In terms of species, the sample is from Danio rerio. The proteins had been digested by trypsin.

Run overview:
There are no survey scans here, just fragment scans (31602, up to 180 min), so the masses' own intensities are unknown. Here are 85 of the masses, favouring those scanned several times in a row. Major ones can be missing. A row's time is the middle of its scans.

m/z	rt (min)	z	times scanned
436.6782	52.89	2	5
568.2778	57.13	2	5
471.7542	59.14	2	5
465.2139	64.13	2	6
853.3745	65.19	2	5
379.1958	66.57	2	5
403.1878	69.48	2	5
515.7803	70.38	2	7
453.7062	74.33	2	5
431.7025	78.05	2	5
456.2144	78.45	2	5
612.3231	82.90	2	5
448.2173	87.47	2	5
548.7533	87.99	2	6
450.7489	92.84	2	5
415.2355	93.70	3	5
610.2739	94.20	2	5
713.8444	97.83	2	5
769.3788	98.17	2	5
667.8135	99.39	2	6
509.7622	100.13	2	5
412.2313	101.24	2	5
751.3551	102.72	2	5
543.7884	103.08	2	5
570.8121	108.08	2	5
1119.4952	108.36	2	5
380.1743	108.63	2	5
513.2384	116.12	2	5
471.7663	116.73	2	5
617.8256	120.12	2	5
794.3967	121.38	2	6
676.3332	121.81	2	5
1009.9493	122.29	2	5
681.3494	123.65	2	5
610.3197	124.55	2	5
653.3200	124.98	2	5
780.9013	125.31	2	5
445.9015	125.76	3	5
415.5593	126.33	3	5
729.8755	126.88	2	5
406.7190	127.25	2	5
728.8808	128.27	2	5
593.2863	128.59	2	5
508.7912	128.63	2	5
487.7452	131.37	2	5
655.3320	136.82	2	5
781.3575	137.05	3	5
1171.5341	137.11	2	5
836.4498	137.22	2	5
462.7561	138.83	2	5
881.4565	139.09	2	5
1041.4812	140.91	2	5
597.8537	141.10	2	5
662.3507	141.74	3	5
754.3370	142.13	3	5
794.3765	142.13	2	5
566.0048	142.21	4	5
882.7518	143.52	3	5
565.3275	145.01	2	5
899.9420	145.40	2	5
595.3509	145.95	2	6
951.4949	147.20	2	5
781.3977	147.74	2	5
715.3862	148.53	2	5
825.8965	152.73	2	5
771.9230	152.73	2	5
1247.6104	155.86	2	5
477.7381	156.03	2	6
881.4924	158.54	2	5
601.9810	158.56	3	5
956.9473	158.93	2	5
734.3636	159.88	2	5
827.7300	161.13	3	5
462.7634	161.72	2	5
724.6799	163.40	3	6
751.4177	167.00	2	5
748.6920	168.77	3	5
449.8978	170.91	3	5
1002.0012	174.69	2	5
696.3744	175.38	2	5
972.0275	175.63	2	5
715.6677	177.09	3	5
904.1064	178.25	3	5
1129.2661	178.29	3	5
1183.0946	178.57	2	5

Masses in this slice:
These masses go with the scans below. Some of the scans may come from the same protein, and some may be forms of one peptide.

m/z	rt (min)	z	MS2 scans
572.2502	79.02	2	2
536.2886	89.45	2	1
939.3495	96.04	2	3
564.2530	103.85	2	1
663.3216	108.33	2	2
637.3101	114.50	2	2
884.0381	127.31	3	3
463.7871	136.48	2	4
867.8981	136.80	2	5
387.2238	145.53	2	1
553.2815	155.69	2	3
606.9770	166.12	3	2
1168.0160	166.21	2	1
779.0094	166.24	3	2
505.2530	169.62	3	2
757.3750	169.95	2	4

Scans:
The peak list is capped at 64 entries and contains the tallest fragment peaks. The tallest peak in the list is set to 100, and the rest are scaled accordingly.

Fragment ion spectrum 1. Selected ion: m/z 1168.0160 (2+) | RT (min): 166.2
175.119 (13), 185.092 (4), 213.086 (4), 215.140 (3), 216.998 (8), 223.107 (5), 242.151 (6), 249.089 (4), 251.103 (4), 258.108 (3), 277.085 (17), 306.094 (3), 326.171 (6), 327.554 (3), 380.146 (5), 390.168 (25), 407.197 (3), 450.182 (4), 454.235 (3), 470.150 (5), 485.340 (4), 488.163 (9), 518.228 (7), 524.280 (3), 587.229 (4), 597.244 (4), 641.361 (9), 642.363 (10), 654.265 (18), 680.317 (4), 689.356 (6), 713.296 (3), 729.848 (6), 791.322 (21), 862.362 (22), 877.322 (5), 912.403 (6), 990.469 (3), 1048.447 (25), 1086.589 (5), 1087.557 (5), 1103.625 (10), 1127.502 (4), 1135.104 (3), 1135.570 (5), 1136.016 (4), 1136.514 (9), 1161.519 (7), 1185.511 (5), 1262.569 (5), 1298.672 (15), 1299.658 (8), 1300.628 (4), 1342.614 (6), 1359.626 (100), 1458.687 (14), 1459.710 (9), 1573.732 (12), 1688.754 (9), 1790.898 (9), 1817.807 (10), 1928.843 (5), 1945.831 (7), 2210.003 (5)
Proposed peptides: {"M[Oxidation]EIQEDDVPTLWAHGFC[Carbamidomethyl]DR": 0.99}
From: Beta-crystallin B1 (crybb1, Q6DGZ8)
Ions assigned:
- y1, 175.119
- b2-CH4SO, 213.086
- int(TL), 215.140
- int(IQ), 242.151
- a2, 249.089
- int(QE), 258.108
- b2, 277.085
- b3-CH4SO, 326.171
- b3, 390.168
- y3, 450.182
- int(QEDD), 488.163
- b4, 518.228
- y4, 597.244
- y5, 654.265
- y11++, 680.317
- y12++, 729.848
- y6, 791.322
- y7, 862.362
- b7, 877.322
- y8, 1048.447
- parent-CH4SO++, 1136.016
- parent-CH4SO++ M+1, 1136.514
- y9, 1161.519
- y10, 1262.569
- y11-NH3, 1342.614
- y11, 1359.626
- y12, 1458.687
- y13, 1573.732
- y14, 1688.754
- y15, 1817.807
- y16-NH3, 1928.843
- y16, 1945.831

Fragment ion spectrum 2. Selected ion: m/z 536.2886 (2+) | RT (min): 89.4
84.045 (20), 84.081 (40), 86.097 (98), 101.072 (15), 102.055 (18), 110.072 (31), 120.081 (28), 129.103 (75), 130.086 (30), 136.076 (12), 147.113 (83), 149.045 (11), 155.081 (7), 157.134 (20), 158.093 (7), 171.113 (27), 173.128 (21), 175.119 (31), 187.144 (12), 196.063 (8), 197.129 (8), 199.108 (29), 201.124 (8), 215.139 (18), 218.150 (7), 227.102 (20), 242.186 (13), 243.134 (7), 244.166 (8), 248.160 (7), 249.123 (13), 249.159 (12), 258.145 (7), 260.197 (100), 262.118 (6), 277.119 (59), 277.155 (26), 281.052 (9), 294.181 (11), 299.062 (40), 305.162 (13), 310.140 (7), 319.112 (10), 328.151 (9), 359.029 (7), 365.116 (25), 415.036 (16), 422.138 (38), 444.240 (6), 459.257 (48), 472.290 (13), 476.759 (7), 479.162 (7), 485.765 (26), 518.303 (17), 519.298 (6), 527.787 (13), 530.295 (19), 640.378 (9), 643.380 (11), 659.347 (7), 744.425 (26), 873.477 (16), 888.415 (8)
Proposed peptides: {"TPETLAPNTK": 0.99}
From: glucuronosyltransferase (ugt2a1, A0A8M1NX95)
Ions assigned:
- imm. E-H2O, 84.045
- imm. K-NH3, 84.081
- imm. L/I, 86.097
- imm. E, 102.055
- y1-H2O, 129.103
- y1-NH3, 130.086
- y1, 147.113
- a2, 171.113
- b2, 199.108
- y2, 248.160
- b3-H2O, 310.140
- b3, 328.151
- y4, 459.257
- y9-H2O++, 476.759
- y9++, 485.765
- y5, 530.295
- y6, 643.380
- y7, 744.425
- y8, 873.477

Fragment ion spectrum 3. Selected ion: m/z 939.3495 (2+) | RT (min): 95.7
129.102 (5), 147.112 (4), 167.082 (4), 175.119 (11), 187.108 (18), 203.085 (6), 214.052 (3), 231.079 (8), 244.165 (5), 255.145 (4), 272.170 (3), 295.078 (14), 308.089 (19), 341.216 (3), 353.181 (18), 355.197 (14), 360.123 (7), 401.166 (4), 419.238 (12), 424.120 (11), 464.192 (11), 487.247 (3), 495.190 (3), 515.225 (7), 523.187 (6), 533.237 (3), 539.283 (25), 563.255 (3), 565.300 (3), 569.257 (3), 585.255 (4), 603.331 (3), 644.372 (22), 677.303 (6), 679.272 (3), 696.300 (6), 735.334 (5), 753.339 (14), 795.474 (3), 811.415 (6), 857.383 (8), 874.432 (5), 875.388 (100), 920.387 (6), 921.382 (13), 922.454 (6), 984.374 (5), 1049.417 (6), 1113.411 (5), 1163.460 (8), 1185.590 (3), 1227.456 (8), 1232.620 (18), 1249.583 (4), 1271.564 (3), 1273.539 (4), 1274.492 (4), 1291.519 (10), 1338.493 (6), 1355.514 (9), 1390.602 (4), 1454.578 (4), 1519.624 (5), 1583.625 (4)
Proposed peptides: {"MM[Dioxidation]EVQNEC[Carbamidomethyl]M[Oxidation]NVC[Carbamidomethyl]ER": 0.50, "M[Dioxidation]MEVQNEC[Carbamidomethyl]M[Oxidation]NVC[Carbamidomethyl]ER": 0.40}
The fragments leave the site open.
From: Beta-crystallin B1 (crybb1, Q6DGZ8)
Ions assigned for the first candidate:
- y1, 175.119
- b2, 295.078
- b3, 424.120
- y3, 464.192
- a4, 495.190
- b4, 523.187
- y4, 563.255
- y5, 677.303
- y7, 984.374
- y8-CH4SO, 1049.417
- y8, 1113.411
- y9-CH4SO, 1163.460
- y9, 1227.456
- y10-CH4SO, 1291.519
- y10-NH3, 1338.493
- y10, 1355.514
- y11, 1454.578
- y12-CH4SO, 1519.624
- y12, 1583.625

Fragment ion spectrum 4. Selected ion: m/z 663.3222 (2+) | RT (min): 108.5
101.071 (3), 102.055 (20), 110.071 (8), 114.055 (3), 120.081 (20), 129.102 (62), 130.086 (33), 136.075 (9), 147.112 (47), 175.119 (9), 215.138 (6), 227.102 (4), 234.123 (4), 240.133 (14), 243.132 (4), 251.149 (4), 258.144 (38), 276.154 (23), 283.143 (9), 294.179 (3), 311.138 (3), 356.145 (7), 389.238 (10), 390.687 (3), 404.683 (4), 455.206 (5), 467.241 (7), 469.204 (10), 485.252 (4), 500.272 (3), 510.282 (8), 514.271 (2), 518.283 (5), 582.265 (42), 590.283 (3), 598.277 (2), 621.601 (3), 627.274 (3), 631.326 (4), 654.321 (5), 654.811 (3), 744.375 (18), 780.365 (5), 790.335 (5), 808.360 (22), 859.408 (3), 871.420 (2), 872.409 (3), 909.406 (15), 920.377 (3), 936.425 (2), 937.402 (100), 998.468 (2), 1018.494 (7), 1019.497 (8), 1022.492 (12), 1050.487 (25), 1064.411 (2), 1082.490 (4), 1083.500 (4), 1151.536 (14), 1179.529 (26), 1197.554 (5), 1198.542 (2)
Proposed peptides: {"FYRDPEEIEK": 0.99}
From: Small ribosomal subunit protein uS2 (rpsa, Q803F6)
Ions assigned:
- imm. E, 102.055
- imm. F, 120.081
- y1-H2O, 129.102
- y1-NH3, 130.086
- imm. Y, 136.075
- y1, 147.112
- int(EI-CO), 215.138
- int(PE), 227.102
- int(EI), 243.132
- y2-H2O, 258.144
- y2, 276.154
- a2, 283.143
- b2, 311.138
- int(PEE), 356.145
- y3, 389.238
- b6++, 404.683
- b3, 467.241
- b7++, 469.204
- y4-H2O, 500.272
- y4, 518.283
- b4, 582.265
- parent-H2O++, 654.321
- parent-NH3++, 654.811
- y6, 744.375
- a6, 780.365
- b6, 808.360
- y7, 859.408
- a7, 909.406
- b7-NH3, 920.377
- b7, 937.402
- y8-NH3, 998.468
- a8, 1022.492
- b8, 1050.487
- a9, 1151.536
- b9, 1179.529

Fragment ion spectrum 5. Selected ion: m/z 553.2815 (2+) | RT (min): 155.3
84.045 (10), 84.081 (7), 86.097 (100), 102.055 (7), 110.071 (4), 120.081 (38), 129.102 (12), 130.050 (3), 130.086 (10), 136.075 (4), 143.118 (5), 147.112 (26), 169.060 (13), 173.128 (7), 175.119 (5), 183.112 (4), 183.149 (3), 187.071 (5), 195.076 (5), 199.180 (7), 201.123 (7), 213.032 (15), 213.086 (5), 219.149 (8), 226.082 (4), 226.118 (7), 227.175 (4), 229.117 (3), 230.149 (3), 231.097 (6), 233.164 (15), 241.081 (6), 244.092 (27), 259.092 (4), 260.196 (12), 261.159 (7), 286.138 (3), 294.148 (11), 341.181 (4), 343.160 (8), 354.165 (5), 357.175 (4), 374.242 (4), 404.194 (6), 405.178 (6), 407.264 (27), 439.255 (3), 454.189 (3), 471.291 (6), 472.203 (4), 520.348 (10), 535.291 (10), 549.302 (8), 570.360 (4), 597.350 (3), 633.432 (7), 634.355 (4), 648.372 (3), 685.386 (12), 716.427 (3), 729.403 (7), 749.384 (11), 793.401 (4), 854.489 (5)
Proposed peptides: {"[Acetyl]-SGGLDVLQM[Oxidation]K": 0.99}
From: Small ribosomal subunit protein uS2 (rpsa, Q803F6)
Ions assigned:
- imm. Q-NH3, 84.045
- imm. K-NH3, 84.081
- imm. L/I, 86.097
- a1, 102.055
- y1-H2O, 129.102
- b1, 130.050
- y1-NH3, 130.086
- y1, 147.112
- b2-H2O, 169.060
- b2, 187.071
- int(LD-CO), 201.123
- b3-H2O, 226.082
- int(LD), 229.117
- y2-CH4SO, 230.149
- b3, 244.092
- int(GLD), 286.138
- y2, 294.148
- int(GGLD), 343.160
- b4, 357.175
- y3-H2O, 404.194
- y3-NH3, 405.178
- b5-H2O, 454.189
- y4-CH4SO, 471.291
- b5, 472.203
- y4, 535.291
- y5-CH4SO, 570.360
- y5, 634.355
- y6-CH4SO, 685.386
- y6, 749.384

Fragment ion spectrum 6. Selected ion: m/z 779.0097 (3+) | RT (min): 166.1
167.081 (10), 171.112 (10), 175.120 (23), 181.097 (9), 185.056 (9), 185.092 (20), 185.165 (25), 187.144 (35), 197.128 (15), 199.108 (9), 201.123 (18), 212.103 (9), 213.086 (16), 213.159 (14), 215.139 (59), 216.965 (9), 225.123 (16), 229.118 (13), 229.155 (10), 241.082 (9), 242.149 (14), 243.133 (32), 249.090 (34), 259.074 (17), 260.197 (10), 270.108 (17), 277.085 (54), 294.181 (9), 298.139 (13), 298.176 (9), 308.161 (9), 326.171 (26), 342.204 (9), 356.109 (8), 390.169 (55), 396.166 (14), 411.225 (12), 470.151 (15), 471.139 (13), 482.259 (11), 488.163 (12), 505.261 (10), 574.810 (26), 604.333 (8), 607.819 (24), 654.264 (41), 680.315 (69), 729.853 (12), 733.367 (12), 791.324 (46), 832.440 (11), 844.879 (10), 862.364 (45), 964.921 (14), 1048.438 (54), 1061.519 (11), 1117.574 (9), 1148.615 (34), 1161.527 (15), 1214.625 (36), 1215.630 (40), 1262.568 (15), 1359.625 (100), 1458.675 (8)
The same neutral mass as scan 1, in a different charge state and at about the same time. The peaks in common include scan 1's y6, y7, y8, y9, y10, y11, y11++ and y12++.
Proposed peptides: {"M[Oxidation]EIQEDDVPTLWAHGFC[Carbamidomethyl]DR": 0.99}
From: Beta-crystallin B1 (crybb1, Q6DGZ8)
Ions assigned:
- int(PT-CO), 171.112
- y1, 175.120
- int(PT-H2O), 181.097
- int(TL-CO), 187.144
- int(VP), 197.128
- int(PT), 199.108
- b2-CH4SO, 213.086
- int(TL), 215.139
- int(EI-H2O), 225.123
- int(IQ), 242.149
- int(EI), 243.133
- a2, 249.090
- b2-H2O, 259.074
- b2, 277.085
- int(VPT), 298.176
- b3-CH4SO, 326.171
- b3, 390.169
- y6++, 396.166
- int(QEDD), 488.163
- y5, 654.264
- y11++, 680.315
- y12++, 729.853
- y6, 791.324
- y14++, 844.879
- y7, 862.364
- y16-NH3++, 964.921
- y8, 1048.438
- y9, 1161.527
- y10, 1262.568
- y11, 1359.625

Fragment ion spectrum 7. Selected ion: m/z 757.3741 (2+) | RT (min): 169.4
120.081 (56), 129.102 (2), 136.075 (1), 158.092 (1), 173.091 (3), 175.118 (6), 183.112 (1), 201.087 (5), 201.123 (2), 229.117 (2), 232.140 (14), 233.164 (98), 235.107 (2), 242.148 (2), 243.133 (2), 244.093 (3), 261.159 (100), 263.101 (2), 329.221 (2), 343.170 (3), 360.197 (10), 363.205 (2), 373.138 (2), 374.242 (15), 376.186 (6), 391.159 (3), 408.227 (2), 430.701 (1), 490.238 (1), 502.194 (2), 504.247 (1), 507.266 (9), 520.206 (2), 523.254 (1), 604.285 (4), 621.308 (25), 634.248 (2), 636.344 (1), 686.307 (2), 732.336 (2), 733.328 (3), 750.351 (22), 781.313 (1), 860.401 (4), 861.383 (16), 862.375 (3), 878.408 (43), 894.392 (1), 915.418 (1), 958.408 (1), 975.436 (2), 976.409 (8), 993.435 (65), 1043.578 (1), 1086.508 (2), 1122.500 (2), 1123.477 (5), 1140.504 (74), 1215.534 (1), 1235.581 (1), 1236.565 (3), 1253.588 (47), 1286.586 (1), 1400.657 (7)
Proposed peptides: {"IFLFDQENFQGR": 0.99}
From: Beta-crystallin B1 (crybb1, Q6DGZ8)
Ions assigned:
- imm. F, 120.081
- y1-NH3, 158.092
- y1, 175.118
- y2, 232.140
- a2, 233.164
- int(FD-CO), 235.107
- int(DQ), 244.093
- b2, 261.159
- int(FD), 263.101
- y3-NH3, 343.170
- y3, 360.197
- b3, 374.242
- int(LFD), 376.186
- int(FDQ), 391.159
- int(FLF), 408.227
- y7-H2O++, 430.701
- y4-NH3, 490.238
- int(LFDQ), 504.247
- y4, 507.266
- int(FDQE), 520.206
- int(FLFD), 523.254
- y5-NH3, 604.285
- y5, 621.308
- b5, 636.344
- y6-H2O, 732.336
- y6-NH3, 733.328
- y6, 750.351
- y7-H2O, 860.401
- y7-NH3, 861.383
- y7, 878.408
- y8-NH3, 976.409
- y8, 993.435
- y9-H2O, 1122.500
- y9-NH3, 1123.477
- y9, 1140.504
- y10-H2O, 1235.581
- y10-NH3, 1236.565
- y10, 1253.588
- y11, 1400.657

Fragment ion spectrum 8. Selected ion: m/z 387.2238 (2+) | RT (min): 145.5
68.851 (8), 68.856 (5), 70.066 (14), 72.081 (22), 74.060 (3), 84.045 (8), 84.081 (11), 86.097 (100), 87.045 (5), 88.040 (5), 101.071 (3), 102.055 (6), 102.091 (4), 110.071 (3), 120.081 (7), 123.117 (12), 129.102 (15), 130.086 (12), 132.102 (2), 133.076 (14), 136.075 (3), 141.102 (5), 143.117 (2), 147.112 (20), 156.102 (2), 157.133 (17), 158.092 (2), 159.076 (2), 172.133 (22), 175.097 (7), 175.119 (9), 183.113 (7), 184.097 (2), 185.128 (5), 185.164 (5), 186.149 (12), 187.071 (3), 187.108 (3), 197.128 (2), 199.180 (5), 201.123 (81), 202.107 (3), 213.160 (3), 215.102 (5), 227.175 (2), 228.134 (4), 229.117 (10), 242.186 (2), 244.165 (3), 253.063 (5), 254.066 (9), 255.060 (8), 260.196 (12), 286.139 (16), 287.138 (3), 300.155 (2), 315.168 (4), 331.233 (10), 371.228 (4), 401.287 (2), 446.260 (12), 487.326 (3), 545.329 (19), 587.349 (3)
Proposed peptides: {"DLVDALK": 0.98}
From: glucuronosyltransferase (ugt2a1, A0A8M1NX95)
Ions assigned:
- imm. V, 72.081
- imm. K-NH3, 84.081
- imm. L/I, 86.097
- a1, 88.040
- y1-H2O, 129.102
- y1-NH3, 130.086
- y1, 147.112
- int(AL-CO), 157.133
- int(DA-CO), 159.076
- int(AL), 185.128
- int(LV-CO), 185.164
- int(DA), 187.071
- int(VD-CO), 187.108
- a2, 201.123
- int(LV), 213.160
- int(VD), 215.102
- b2, 229.117
- y2-H2O, 242.186
- y2, 260.196
- int(VDA), 286.139
- int(DAL), 300.155
- y3, 331.233
- y4, 446.260
- y5, 545.329

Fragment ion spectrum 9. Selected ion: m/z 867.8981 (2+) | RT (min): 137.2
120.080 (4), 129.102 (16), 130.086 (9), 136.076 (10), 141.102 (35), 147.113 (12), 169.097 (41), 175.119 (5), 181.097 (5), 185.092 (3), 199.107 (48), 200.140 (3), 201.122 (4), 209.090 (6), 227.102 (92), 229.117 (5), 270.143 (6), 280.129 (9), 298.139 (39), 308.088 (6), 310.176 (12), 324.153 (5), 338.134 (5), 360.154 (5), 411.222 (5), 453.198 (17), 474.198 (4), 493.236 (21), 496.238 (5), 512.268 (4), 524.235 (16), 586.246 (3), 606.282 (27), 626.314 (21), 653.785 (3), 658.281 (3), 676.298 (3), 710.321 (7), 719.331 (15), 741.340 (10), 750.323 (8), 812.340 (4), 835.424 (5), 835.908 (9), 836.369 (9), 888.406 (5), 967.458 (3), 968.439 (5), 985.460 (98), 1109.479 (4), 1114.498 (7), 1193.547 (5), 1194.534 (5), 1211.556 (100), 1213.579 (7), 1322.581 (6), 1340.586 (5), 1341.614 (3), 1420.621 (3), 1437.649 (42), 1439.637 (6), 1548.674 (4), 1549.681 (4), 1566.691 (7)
Proposed peptides: {"APEPEPEPFDNTTYK": 0.99}
From: NADH dehydrogenase [ubiquinone] flavoprotein 3, mitochondrial isoform X1 (ndufv3, A0A8M3BCF6)
Ions assigned:
- imm. F, 120.080
- y1-H2O, 129.102
- y1-NH3, 130.086
- imm. Y, 136.076
- a2, 141.102
- y1, 147.113
- b2, 169.097
- int(PE-CO), 199.107
- int(PE-H2O), 209.090
- int(PE), 227.102
- a3, 270.143
- b3-H2O, 280.129
- b3, 298.139
- y2, 310.176
- int(PEP), 324.153
- int(PFD), 360.154
- y3, 411.222
- int(PEPE), 453.198
- int(PFDN), 474.198
- y8++, 493.236
- a5, 496.238
- y4, 512.268
- b5, 524.235
- int(PEPFD), 586.246
- y10++, 606.282
- y5, 626.314
- y12-H2O++, 710.321
- y12++, 719.331
- y6, 741.340
- b7, 750.323
- y7, 888.406
- y8-H2O, 967.458
- y8-NH3, 968.439
- y8, 985.460
- b10, 1109.479
- y9, 1114.498
- y10-H2O, 1193.547
- y10-NH3, 1194.534
- y10, 1211.556
- y11-H2O, 1322.581
- y11, 1340.586
- y12-NH3, 1420.621
- y12, 1437.649
- y13-H2O, 1548.674
- y13-NH3, 1549.681
- y13, 1566.691

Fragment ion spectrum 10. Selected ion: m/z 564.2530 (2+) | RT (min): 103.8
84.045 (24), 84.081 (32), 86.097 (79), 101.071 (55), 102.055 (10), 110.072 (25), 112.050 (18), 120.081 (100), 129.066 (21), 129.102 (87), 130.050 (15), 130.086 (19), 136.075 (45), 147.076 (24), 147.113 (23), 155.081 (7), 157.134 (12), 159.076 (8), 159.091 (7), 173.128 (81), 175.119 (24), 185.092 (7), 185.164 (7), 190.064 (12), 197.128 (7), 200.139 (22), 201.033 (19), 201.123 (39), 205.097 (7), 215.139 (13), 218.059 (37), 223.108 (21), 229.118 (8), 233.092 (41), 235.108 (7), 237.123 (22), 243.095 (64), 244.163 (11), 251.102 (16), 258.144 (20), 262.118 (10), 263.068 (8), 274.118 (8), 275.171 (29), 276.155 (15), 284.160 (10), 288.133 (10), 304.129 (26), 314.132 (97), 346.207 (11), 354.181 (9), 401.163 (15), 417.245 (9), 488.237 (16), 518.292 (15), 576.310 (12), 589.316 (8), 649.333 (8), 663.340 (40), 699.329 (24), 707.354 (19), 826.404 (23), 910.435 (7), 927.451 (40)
Proposed peptides: {"GC[Carbamidomethyl]FNMTAAKQ": 0.99}
From: Beta-crystallin B1 (crybb1, Q6DGZ8)
Ions assigned:
- imm. Q-NH3, 84.045
- imm. K-NH3, 84.081
- imm. Q, 101.071
- imm. F, 120.081
- y1-H2O, 129.066
- y1-NH3, 130.050
- y1, 147.076
- a2, 190.064
- b2, 218.059
- y2-NH3, 258.144
- y2, 275.171
- y3, 346.207
- y4, 417.245
- y5, 518.292
- y6, 649.333
- y8, 910.435

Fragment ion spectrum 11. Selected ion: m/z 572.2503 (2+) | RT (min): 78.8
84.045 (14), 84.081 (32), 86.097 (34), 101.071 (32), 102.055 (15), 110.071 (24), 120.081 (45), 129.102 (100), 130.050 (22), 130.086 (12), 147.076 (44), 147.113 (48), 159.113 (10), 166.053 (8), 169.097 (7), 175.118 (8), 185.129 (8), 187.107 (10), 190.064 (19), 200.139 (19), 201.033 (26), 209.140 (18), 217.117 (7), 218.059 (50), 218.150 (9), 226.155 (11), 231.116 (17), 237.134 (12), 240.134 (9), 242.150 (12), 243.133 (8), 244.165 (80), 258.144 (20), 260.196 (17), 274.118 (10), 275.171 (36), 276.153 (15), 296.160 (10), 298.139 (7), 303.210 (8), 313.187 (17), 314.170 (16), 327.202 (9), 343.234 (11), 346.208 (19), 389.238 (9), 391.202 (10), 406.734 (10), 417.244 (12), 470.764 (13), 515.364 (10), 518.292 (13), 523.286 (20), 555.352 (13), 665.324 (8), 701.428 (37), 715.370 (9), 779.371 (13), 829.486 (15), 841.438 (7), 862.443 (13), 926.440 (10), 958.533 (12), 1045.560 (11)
Compared with scan 10, the neutral mass is about 15.99 Da heavier. Recurring here: that scan's b2, y1, y2, y3, y4 and y5. Shifted by that mass: that scan's y6 to 665.324, y8 to 926.440.
Proposed peptides: {"GC[Carbamidomethyl]FNM[Oxidation]TAAKQ": 0.99}
From: Beta-crystallin B1 (crybb1, Q6DGZ8)
Ions assigned:
- imm. Q-NH3, 84.045
- imm. K-NH3, 84.081
- imm. Q, 101.071
- imm. F, 120.081
- y1-NH3, 130.050
- y1, 147.076
- a2, 190.064
- b2, 218.059
- y2-NH3, 258.144
- y2, 275.171
- y3, 346.208
- y4, 417.244
- y5, 518.292
- y6, 665.324
- y7-CH4SO, 715.370
- y7, 779.371
- y8-CH4SO, 862.443
- y8, 926.440
Probable second peptide in the scan: VSEQGELVRK, 2+, precursor 572.82. Ions: y1 147.113, b2 187.107, y4 515.364, y6 701.428, y7 829.486, y8 958.533, y9 1045.560

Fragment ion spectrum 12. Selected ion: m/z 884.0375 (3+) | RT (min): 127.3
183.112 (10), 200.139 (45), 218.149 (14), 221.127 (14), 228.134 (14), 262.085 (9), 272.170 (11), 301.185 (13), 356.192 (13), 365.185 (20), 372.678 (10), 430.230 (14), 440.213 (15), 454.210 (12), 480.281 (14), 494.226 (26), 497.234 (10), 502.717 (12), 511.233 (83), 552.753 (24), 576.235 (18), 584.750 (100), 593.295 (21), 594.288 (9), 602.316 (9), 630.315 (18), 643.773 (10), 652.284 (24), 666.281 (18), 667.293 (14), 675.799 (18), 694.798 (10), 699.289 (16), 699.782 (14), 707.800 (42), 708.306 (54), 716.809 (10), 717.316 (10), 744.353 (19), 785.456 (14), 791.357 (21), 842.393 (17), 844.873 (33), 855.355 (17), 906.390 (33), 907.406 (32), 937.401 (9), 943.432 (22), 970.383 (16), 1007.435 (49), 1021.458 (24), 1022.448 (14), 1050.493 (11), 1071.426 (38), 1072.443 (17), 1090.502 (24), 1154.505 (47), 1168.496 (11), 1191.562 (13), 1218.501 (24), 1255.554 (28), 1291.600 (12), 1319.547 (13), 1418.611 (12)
Proposed peptides: {"NLQHHNYNM[Oxidation]YTFTDMDVEM[Dioxidation]AK": 0.60, "NLQHHNYNM[Oxidation]YTFTDM[Dioxidation]DVEMAK": 0.30}
The fragments leave the site open.
From: NADH dehydrogenase [ubiquinone] flavoprotein 3, mitochondrial isoform X1 (ndufv3, A0A8M3BCF6)
Ions assigned for the first candidate:
- a2, 200.139
- y2, 218.149
- b2, 228.134
- int(NM[Oxidation]), 262.085
- b3, 356.192
- b6++, 372.678
- b7++, 454.210
- b8-NH3++, 502.717
- b8++, 511.233
- b9-NH3++, 576.235
- b9++, 584.750
- a5, 602.316
- b5, 630.315
- b10++, 666.281
- b11-H2O++, 707.800
- b11-H2O++ M+1, 708.306
- b11++, 716.809
- b11++ M+1, 717.316
- b6, 744.353
- y7, 855.355
- b7, 907.406
- y8, 970.383
- b8, 1021.458
- y9, 1071.426
- b9, 1168.496
- y10, 1218.501
- y11, 1319.547

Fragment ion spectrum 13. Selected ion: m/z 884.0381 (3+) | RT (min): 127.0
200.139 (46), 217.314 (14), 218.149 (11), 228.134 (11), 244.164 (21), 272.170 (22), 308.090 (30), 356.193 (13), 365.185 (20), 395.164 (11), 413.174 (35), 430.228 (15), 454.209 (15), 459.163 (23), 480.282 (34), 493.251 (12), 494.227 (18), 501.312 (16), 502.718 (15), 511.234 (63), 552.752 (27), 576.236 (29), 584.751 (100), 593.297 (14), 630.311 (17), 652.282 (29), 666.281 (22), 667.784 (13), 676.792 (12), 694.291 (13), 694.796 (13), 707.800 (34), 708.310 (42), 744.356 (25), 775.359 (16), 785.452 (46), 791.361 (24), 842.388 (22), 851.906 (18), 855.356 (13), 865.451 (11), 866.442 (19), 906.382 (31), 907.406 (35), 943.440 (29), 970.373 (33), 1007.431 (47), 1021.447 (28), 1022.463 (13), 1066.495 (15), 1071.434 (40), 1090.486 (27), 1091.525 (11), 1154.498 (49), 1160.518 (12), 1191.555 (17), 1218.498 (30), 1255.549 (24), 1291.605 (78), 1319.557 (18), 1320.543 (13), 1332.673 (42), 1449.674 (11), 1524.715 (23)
Proposed peptides: {"NLQHHNYNM[Oxidation]YTFTDMDVEM[Dioxidation]AK": 0.60, "NLQHHNYNM[Oxidation]YTFTDM[Dioxidation]DVEMAK": 0.25}
The fragments leave the site open.
From: NADH dehydrogenase [ubiquinone] flavoprotein 3, mitochondrial isoform X1 (ndufv3, A0A8M3BCF6)
Ions assigned for the first candidate:
- a2, 200.139
- y2, 218.149
- b2, 228.134
- b3, 356.193
- b7++, 454.209
- b4, 493.251
- b8-NH3++, 502.718
- b8++, 511.234
- b9-NH3++, 576.236
- b9++, 584.751
- b5, 630.311
- b10++, 666.281
- b11-H2O++, 707.800
- b6, 744.356
- y7, 855.356
- b7, 907.406
- y8, 970.373
- b8, 1021.447
- y9, 1071.434
- y10, 1218.498
- y11, 1319.557

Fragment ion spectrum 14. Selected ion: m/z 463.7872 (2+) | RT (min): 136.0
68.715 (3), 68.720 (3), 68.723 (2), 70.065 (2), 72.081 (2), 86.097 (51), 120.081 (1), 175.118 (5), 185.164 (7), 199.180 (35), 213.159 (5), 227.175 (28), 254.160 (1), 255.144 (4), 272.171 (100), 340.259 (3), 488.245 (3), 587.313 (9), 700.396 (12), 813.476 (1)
Proposed peptides: {"LLIVTDPR": 0.99}
From: Small ribosomal subunit protein uS2 (rpsa, Q803F6)
Ions assigned:
- imm. P, 70.065
- imm. V, 72.081
- imm. L/I, 86.097
- y1, 175.118
- int(IV-CO), 185.164
- a2, 199.180
- int(IV), 213.159
- b2, 227.175
- y2-H2O, 254.160
- y2-NH3, 255.144
- y2, 272.171
- b3, 340.259
- y4, 488.245
- y5, 587.313
- y6, 700.396
- y7, 813.476

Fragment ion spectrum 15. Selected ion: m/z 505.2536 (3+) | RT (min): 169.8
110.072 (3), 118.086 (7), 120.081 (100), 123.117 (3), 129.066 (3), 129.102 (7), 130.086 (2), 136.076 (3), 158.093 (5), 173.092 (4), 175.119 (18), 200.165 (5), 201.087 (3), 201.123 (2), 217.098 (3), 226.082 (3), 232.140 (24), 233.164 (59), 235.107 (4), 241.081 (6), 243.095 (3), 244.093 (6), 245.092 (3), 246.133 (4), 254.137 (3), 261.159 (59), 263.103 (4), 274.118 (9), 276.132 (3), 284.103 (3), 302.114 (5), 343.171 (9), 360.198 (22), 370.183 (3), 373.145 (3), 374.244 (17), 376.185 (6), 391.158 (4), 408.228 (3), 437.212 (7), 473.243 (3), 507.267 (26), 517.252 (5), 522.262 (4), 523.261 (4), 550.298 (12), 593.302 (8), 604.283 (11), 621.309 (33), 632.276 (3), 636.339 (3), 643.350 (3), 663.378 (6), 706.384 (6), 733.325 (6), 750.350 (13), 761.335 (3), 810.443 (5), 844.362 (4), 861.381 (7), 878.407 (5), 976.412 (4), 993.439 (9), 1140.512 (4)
The same neutral mass as scan 7, at another charge and at about the same time. Shared peaks include scan 7's y2, y3, y4, y5, y6, y7, y8 and y9.
Proposed peptides: {"IFLFDQENFQGR": 0.99}
From: Beta-crystallin B1 (crybb1, Q6DGZ8)
Ions assigned:
- imm. F, 120.081
- y1-NH3, 158.093
- y1, 175.119
- y2, 232.140
- a2, 233.164
- int(FD-CO), 235.107
- int(DQ), 244.093
- y4++, 254.137
- b2, 261.159
- int(FD), 263.103
- int(FQ), 276.132
- y3-NH3, 343.171
- y3, 360.198
- b3, 374.244
- int(LFD), 376.185
- int(FDQ), 391.158
- int(FLF), 408.228
- y4, 507.267
- y5-NH3, 604.283
- y5, 621.309
- b5, 636.339
- y6-NH3, 733.325
- y6, 750.350
- y7-NH3, 861.381
- y7, 878.407
- y8-NH3, 976.412
- y8, 993.439
- y9, 1140.512

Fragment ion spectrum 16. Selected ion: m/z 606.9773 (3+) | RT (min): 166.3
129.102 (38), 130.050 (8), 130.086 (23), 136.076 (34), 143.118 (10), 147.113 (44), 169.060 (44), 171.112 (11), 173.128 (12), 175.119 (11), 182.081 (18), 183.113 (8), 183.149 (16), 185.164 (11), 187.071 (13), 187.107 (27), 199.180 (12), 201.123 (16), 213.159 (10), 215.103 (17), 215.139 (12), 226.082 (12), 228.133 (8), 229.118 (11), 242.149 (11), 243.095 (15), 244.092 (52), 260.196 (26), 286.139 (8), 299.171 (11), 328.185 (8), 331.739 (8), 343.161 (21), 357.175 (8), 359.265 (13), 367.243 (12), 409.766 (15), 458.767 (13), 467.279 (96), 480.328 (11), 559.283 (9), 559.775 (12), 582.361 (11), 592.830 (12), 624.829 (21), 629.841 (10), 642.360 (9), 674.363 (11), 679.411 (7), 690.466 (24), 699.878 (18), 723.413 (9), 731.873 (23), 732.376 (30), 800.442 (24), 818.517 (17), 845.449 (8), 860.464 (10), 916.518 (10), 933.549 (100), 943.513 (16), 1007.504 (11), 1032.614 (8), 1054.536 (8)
Relative to scan 5, this peptide measures about 713.36 Da heavier. The peaks in common include scan 5's b1, b2, b3, b4 and y1. Moved by the same mass: scan 5's y2 to 1007.504 (y8 here).
Proposed peptides: {"[Acetyl]-SGGLDVLQM[Oxidation]KEEDVLK": 0.99}
From: Small ribosomal subunit protein uS2 (rpsa, Q803F6)
Ions assigned:
- y1-H2O, 129.102
- b1, 130.050
- y1-NH3, 130.086
- y1, 147.113
- b2-H2O, 169.060
- b2, 187.071
- b3-H2O, 226.082
- int(GGL), 228.133
- b3, 244.092
- y2, 260.196
- int(GLD), 286.139
- int(LDV), 328.185
- int(GGLD), 343.161
- b4, 357.175
- y3, 359.265
- y9-H2O++, 559.283
- y9-NH3++, 559.775
- y10-CH4SO++, 592.830
- y10++, 624.829
- y11-CH4SO++, 642.360
- y11++, 674.363
- y12-CH4SO++, 699.878
- y12++, 731.873
- y6, 732.376
- y7, 860.464
- y8-CH4SO, 943.513
- y8, 1007.504

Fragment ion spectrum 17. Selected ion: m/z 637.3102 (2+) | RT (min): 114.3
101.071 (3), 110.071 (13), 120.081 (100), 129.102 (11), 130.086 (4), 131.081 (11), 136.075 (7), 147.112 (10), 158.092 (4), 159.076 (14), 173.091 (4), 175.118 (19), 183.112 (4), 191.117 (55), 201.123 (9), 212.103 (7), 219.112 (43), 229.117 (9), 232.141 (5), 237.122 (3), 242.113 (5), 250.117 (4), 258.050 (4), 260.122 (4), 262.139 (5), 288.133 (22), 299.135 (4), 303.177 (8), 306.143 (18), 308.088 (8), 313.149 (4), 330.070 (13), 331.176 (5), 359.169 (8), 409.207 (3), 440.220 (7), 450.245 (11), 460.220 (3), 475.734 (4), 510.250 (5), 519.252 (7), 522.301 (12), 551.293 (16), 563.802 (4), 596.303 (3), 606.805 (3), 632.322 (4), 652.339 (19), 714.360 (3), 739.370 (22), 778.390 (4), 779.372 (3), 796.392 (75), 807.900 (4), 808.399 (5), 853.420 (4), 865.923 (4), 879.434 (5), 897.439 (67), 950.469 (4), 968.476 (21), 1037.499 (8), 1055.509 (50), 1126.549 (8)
Proposed peptides: {"FASATGSTTFAGR": 0.99}
From: Small ribosomal subunit protein uS2 (rpsa, Q803F6)
Ions assigned:
- imm. F, 120.081
- int(AS-CO), 131.081
- y1-NH3, 158.092
- int(AS), 159.076
- int(AT), 173.091
- y1, 175.118
- a2, 191.117
- b2, 219.112
- y2, 232.141
- int(SAT-H2O), 242.113
- int(SAT), 260.122
- b3-H2O, 288.133
- y3, 303.177
- b3, 306.143
- b4-H2O, 359.169
- y9-H2O++, 440.220
- y4, 450.245
- b5-H2O, 460.220
- y10-H2O++, 475.734
- y11-H2O++, 519.252
- y5, 551.293
- y6, 652.339
- y7, 739.370
- y8-NH3, 779.372
- y8, 796.392
- y9-H2O, 879.434
- y9, 897.439
- y10-H2O, 950.469
- y10, 968.476
- y11-H2O, 1037.499
- y11, 1055.509
- y12, 1126.549

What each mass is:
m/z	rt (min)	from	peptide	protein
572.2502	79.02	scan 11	GC[Carbamidomethyl]FNM[Oxidation]TAAKQ	crybb1
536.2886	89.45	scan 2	TPETLAPNTK	ugt2a1
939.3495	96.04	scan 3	MM[Dioxidation]EVQNEC[Carbamidomethyl]M[Oxidation]NVC[Carbamidomethyl]ER (site uncertain)	crybb1
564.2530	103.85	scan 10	GC[Carbamidomethyl]FNMTAAKQ	crybb1
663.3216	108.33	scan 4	FYRDPEEIEK	rpsa
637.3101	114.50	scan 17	FASATGSTTFAGR	rpsa
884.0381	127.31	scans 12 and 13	NLQHHNYNM[Oxidation]YTFTDMDVEM[Dioxidation]AK (site uncertain)	ndufv3
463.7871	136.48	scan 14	LLIVTDPR	rpsa
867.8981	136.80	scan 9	APEPEPEPFDNTTYK	ndufv3
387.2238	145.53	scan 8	DLVDALK	ugt2a1
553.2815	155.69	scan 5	[Acetyl]-SGGLDVLQM[Oxidation]K	rpsa
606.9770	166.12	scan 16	[Acetyl]-SGGLDVLQM[Oxidation]KEEDVLK	rpsa
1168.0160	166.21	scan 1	M[Oxidation]EIQEDDVPTLWAHGFC[Carbamidomethyl]DR	crybb1
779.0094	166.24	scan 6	M[Oxidation]EIQEDDVPTLWAHGFC[Carbamidomethyl]DR	crybb1
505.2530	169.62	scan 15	IFLFDQENFQGR	crybb1
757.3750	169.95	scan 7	IFLFDQENFQGR	crybb1

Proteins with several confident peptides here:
- Scans 1, 3, 6, 7, 10, 11 and 15: 4 peptides of Beta-crystallin B1 (crybb1, Q6DGZ8). These scans cover residues 43-68, 146-164 and 223-232 of its 232 residues.
- Scans 2 and 8: 2 peptides of glucuronosyltransferase (ugt2a1, A0A8M1NX95). These scans cover residues 347-356 and 428-434 of its 539 residues.
- Scans 4, 5, 14, 16 and 17: 5 peptides of Small ribosomal subunit protein uS2 (rpsa, Q803F6). These scans cover residues 2-17, 90-102, 121-128 and 203-212 of its 308 residues.
- Scans 9, 12 and 13: 2 peptides of NADH dehydrogenase [ubiquinone] flavoprotein 3, mitochondrial isoform X1 (ndufv3, A0A8M3BCF6). These scans cover residues 466-501 of its 516 residues.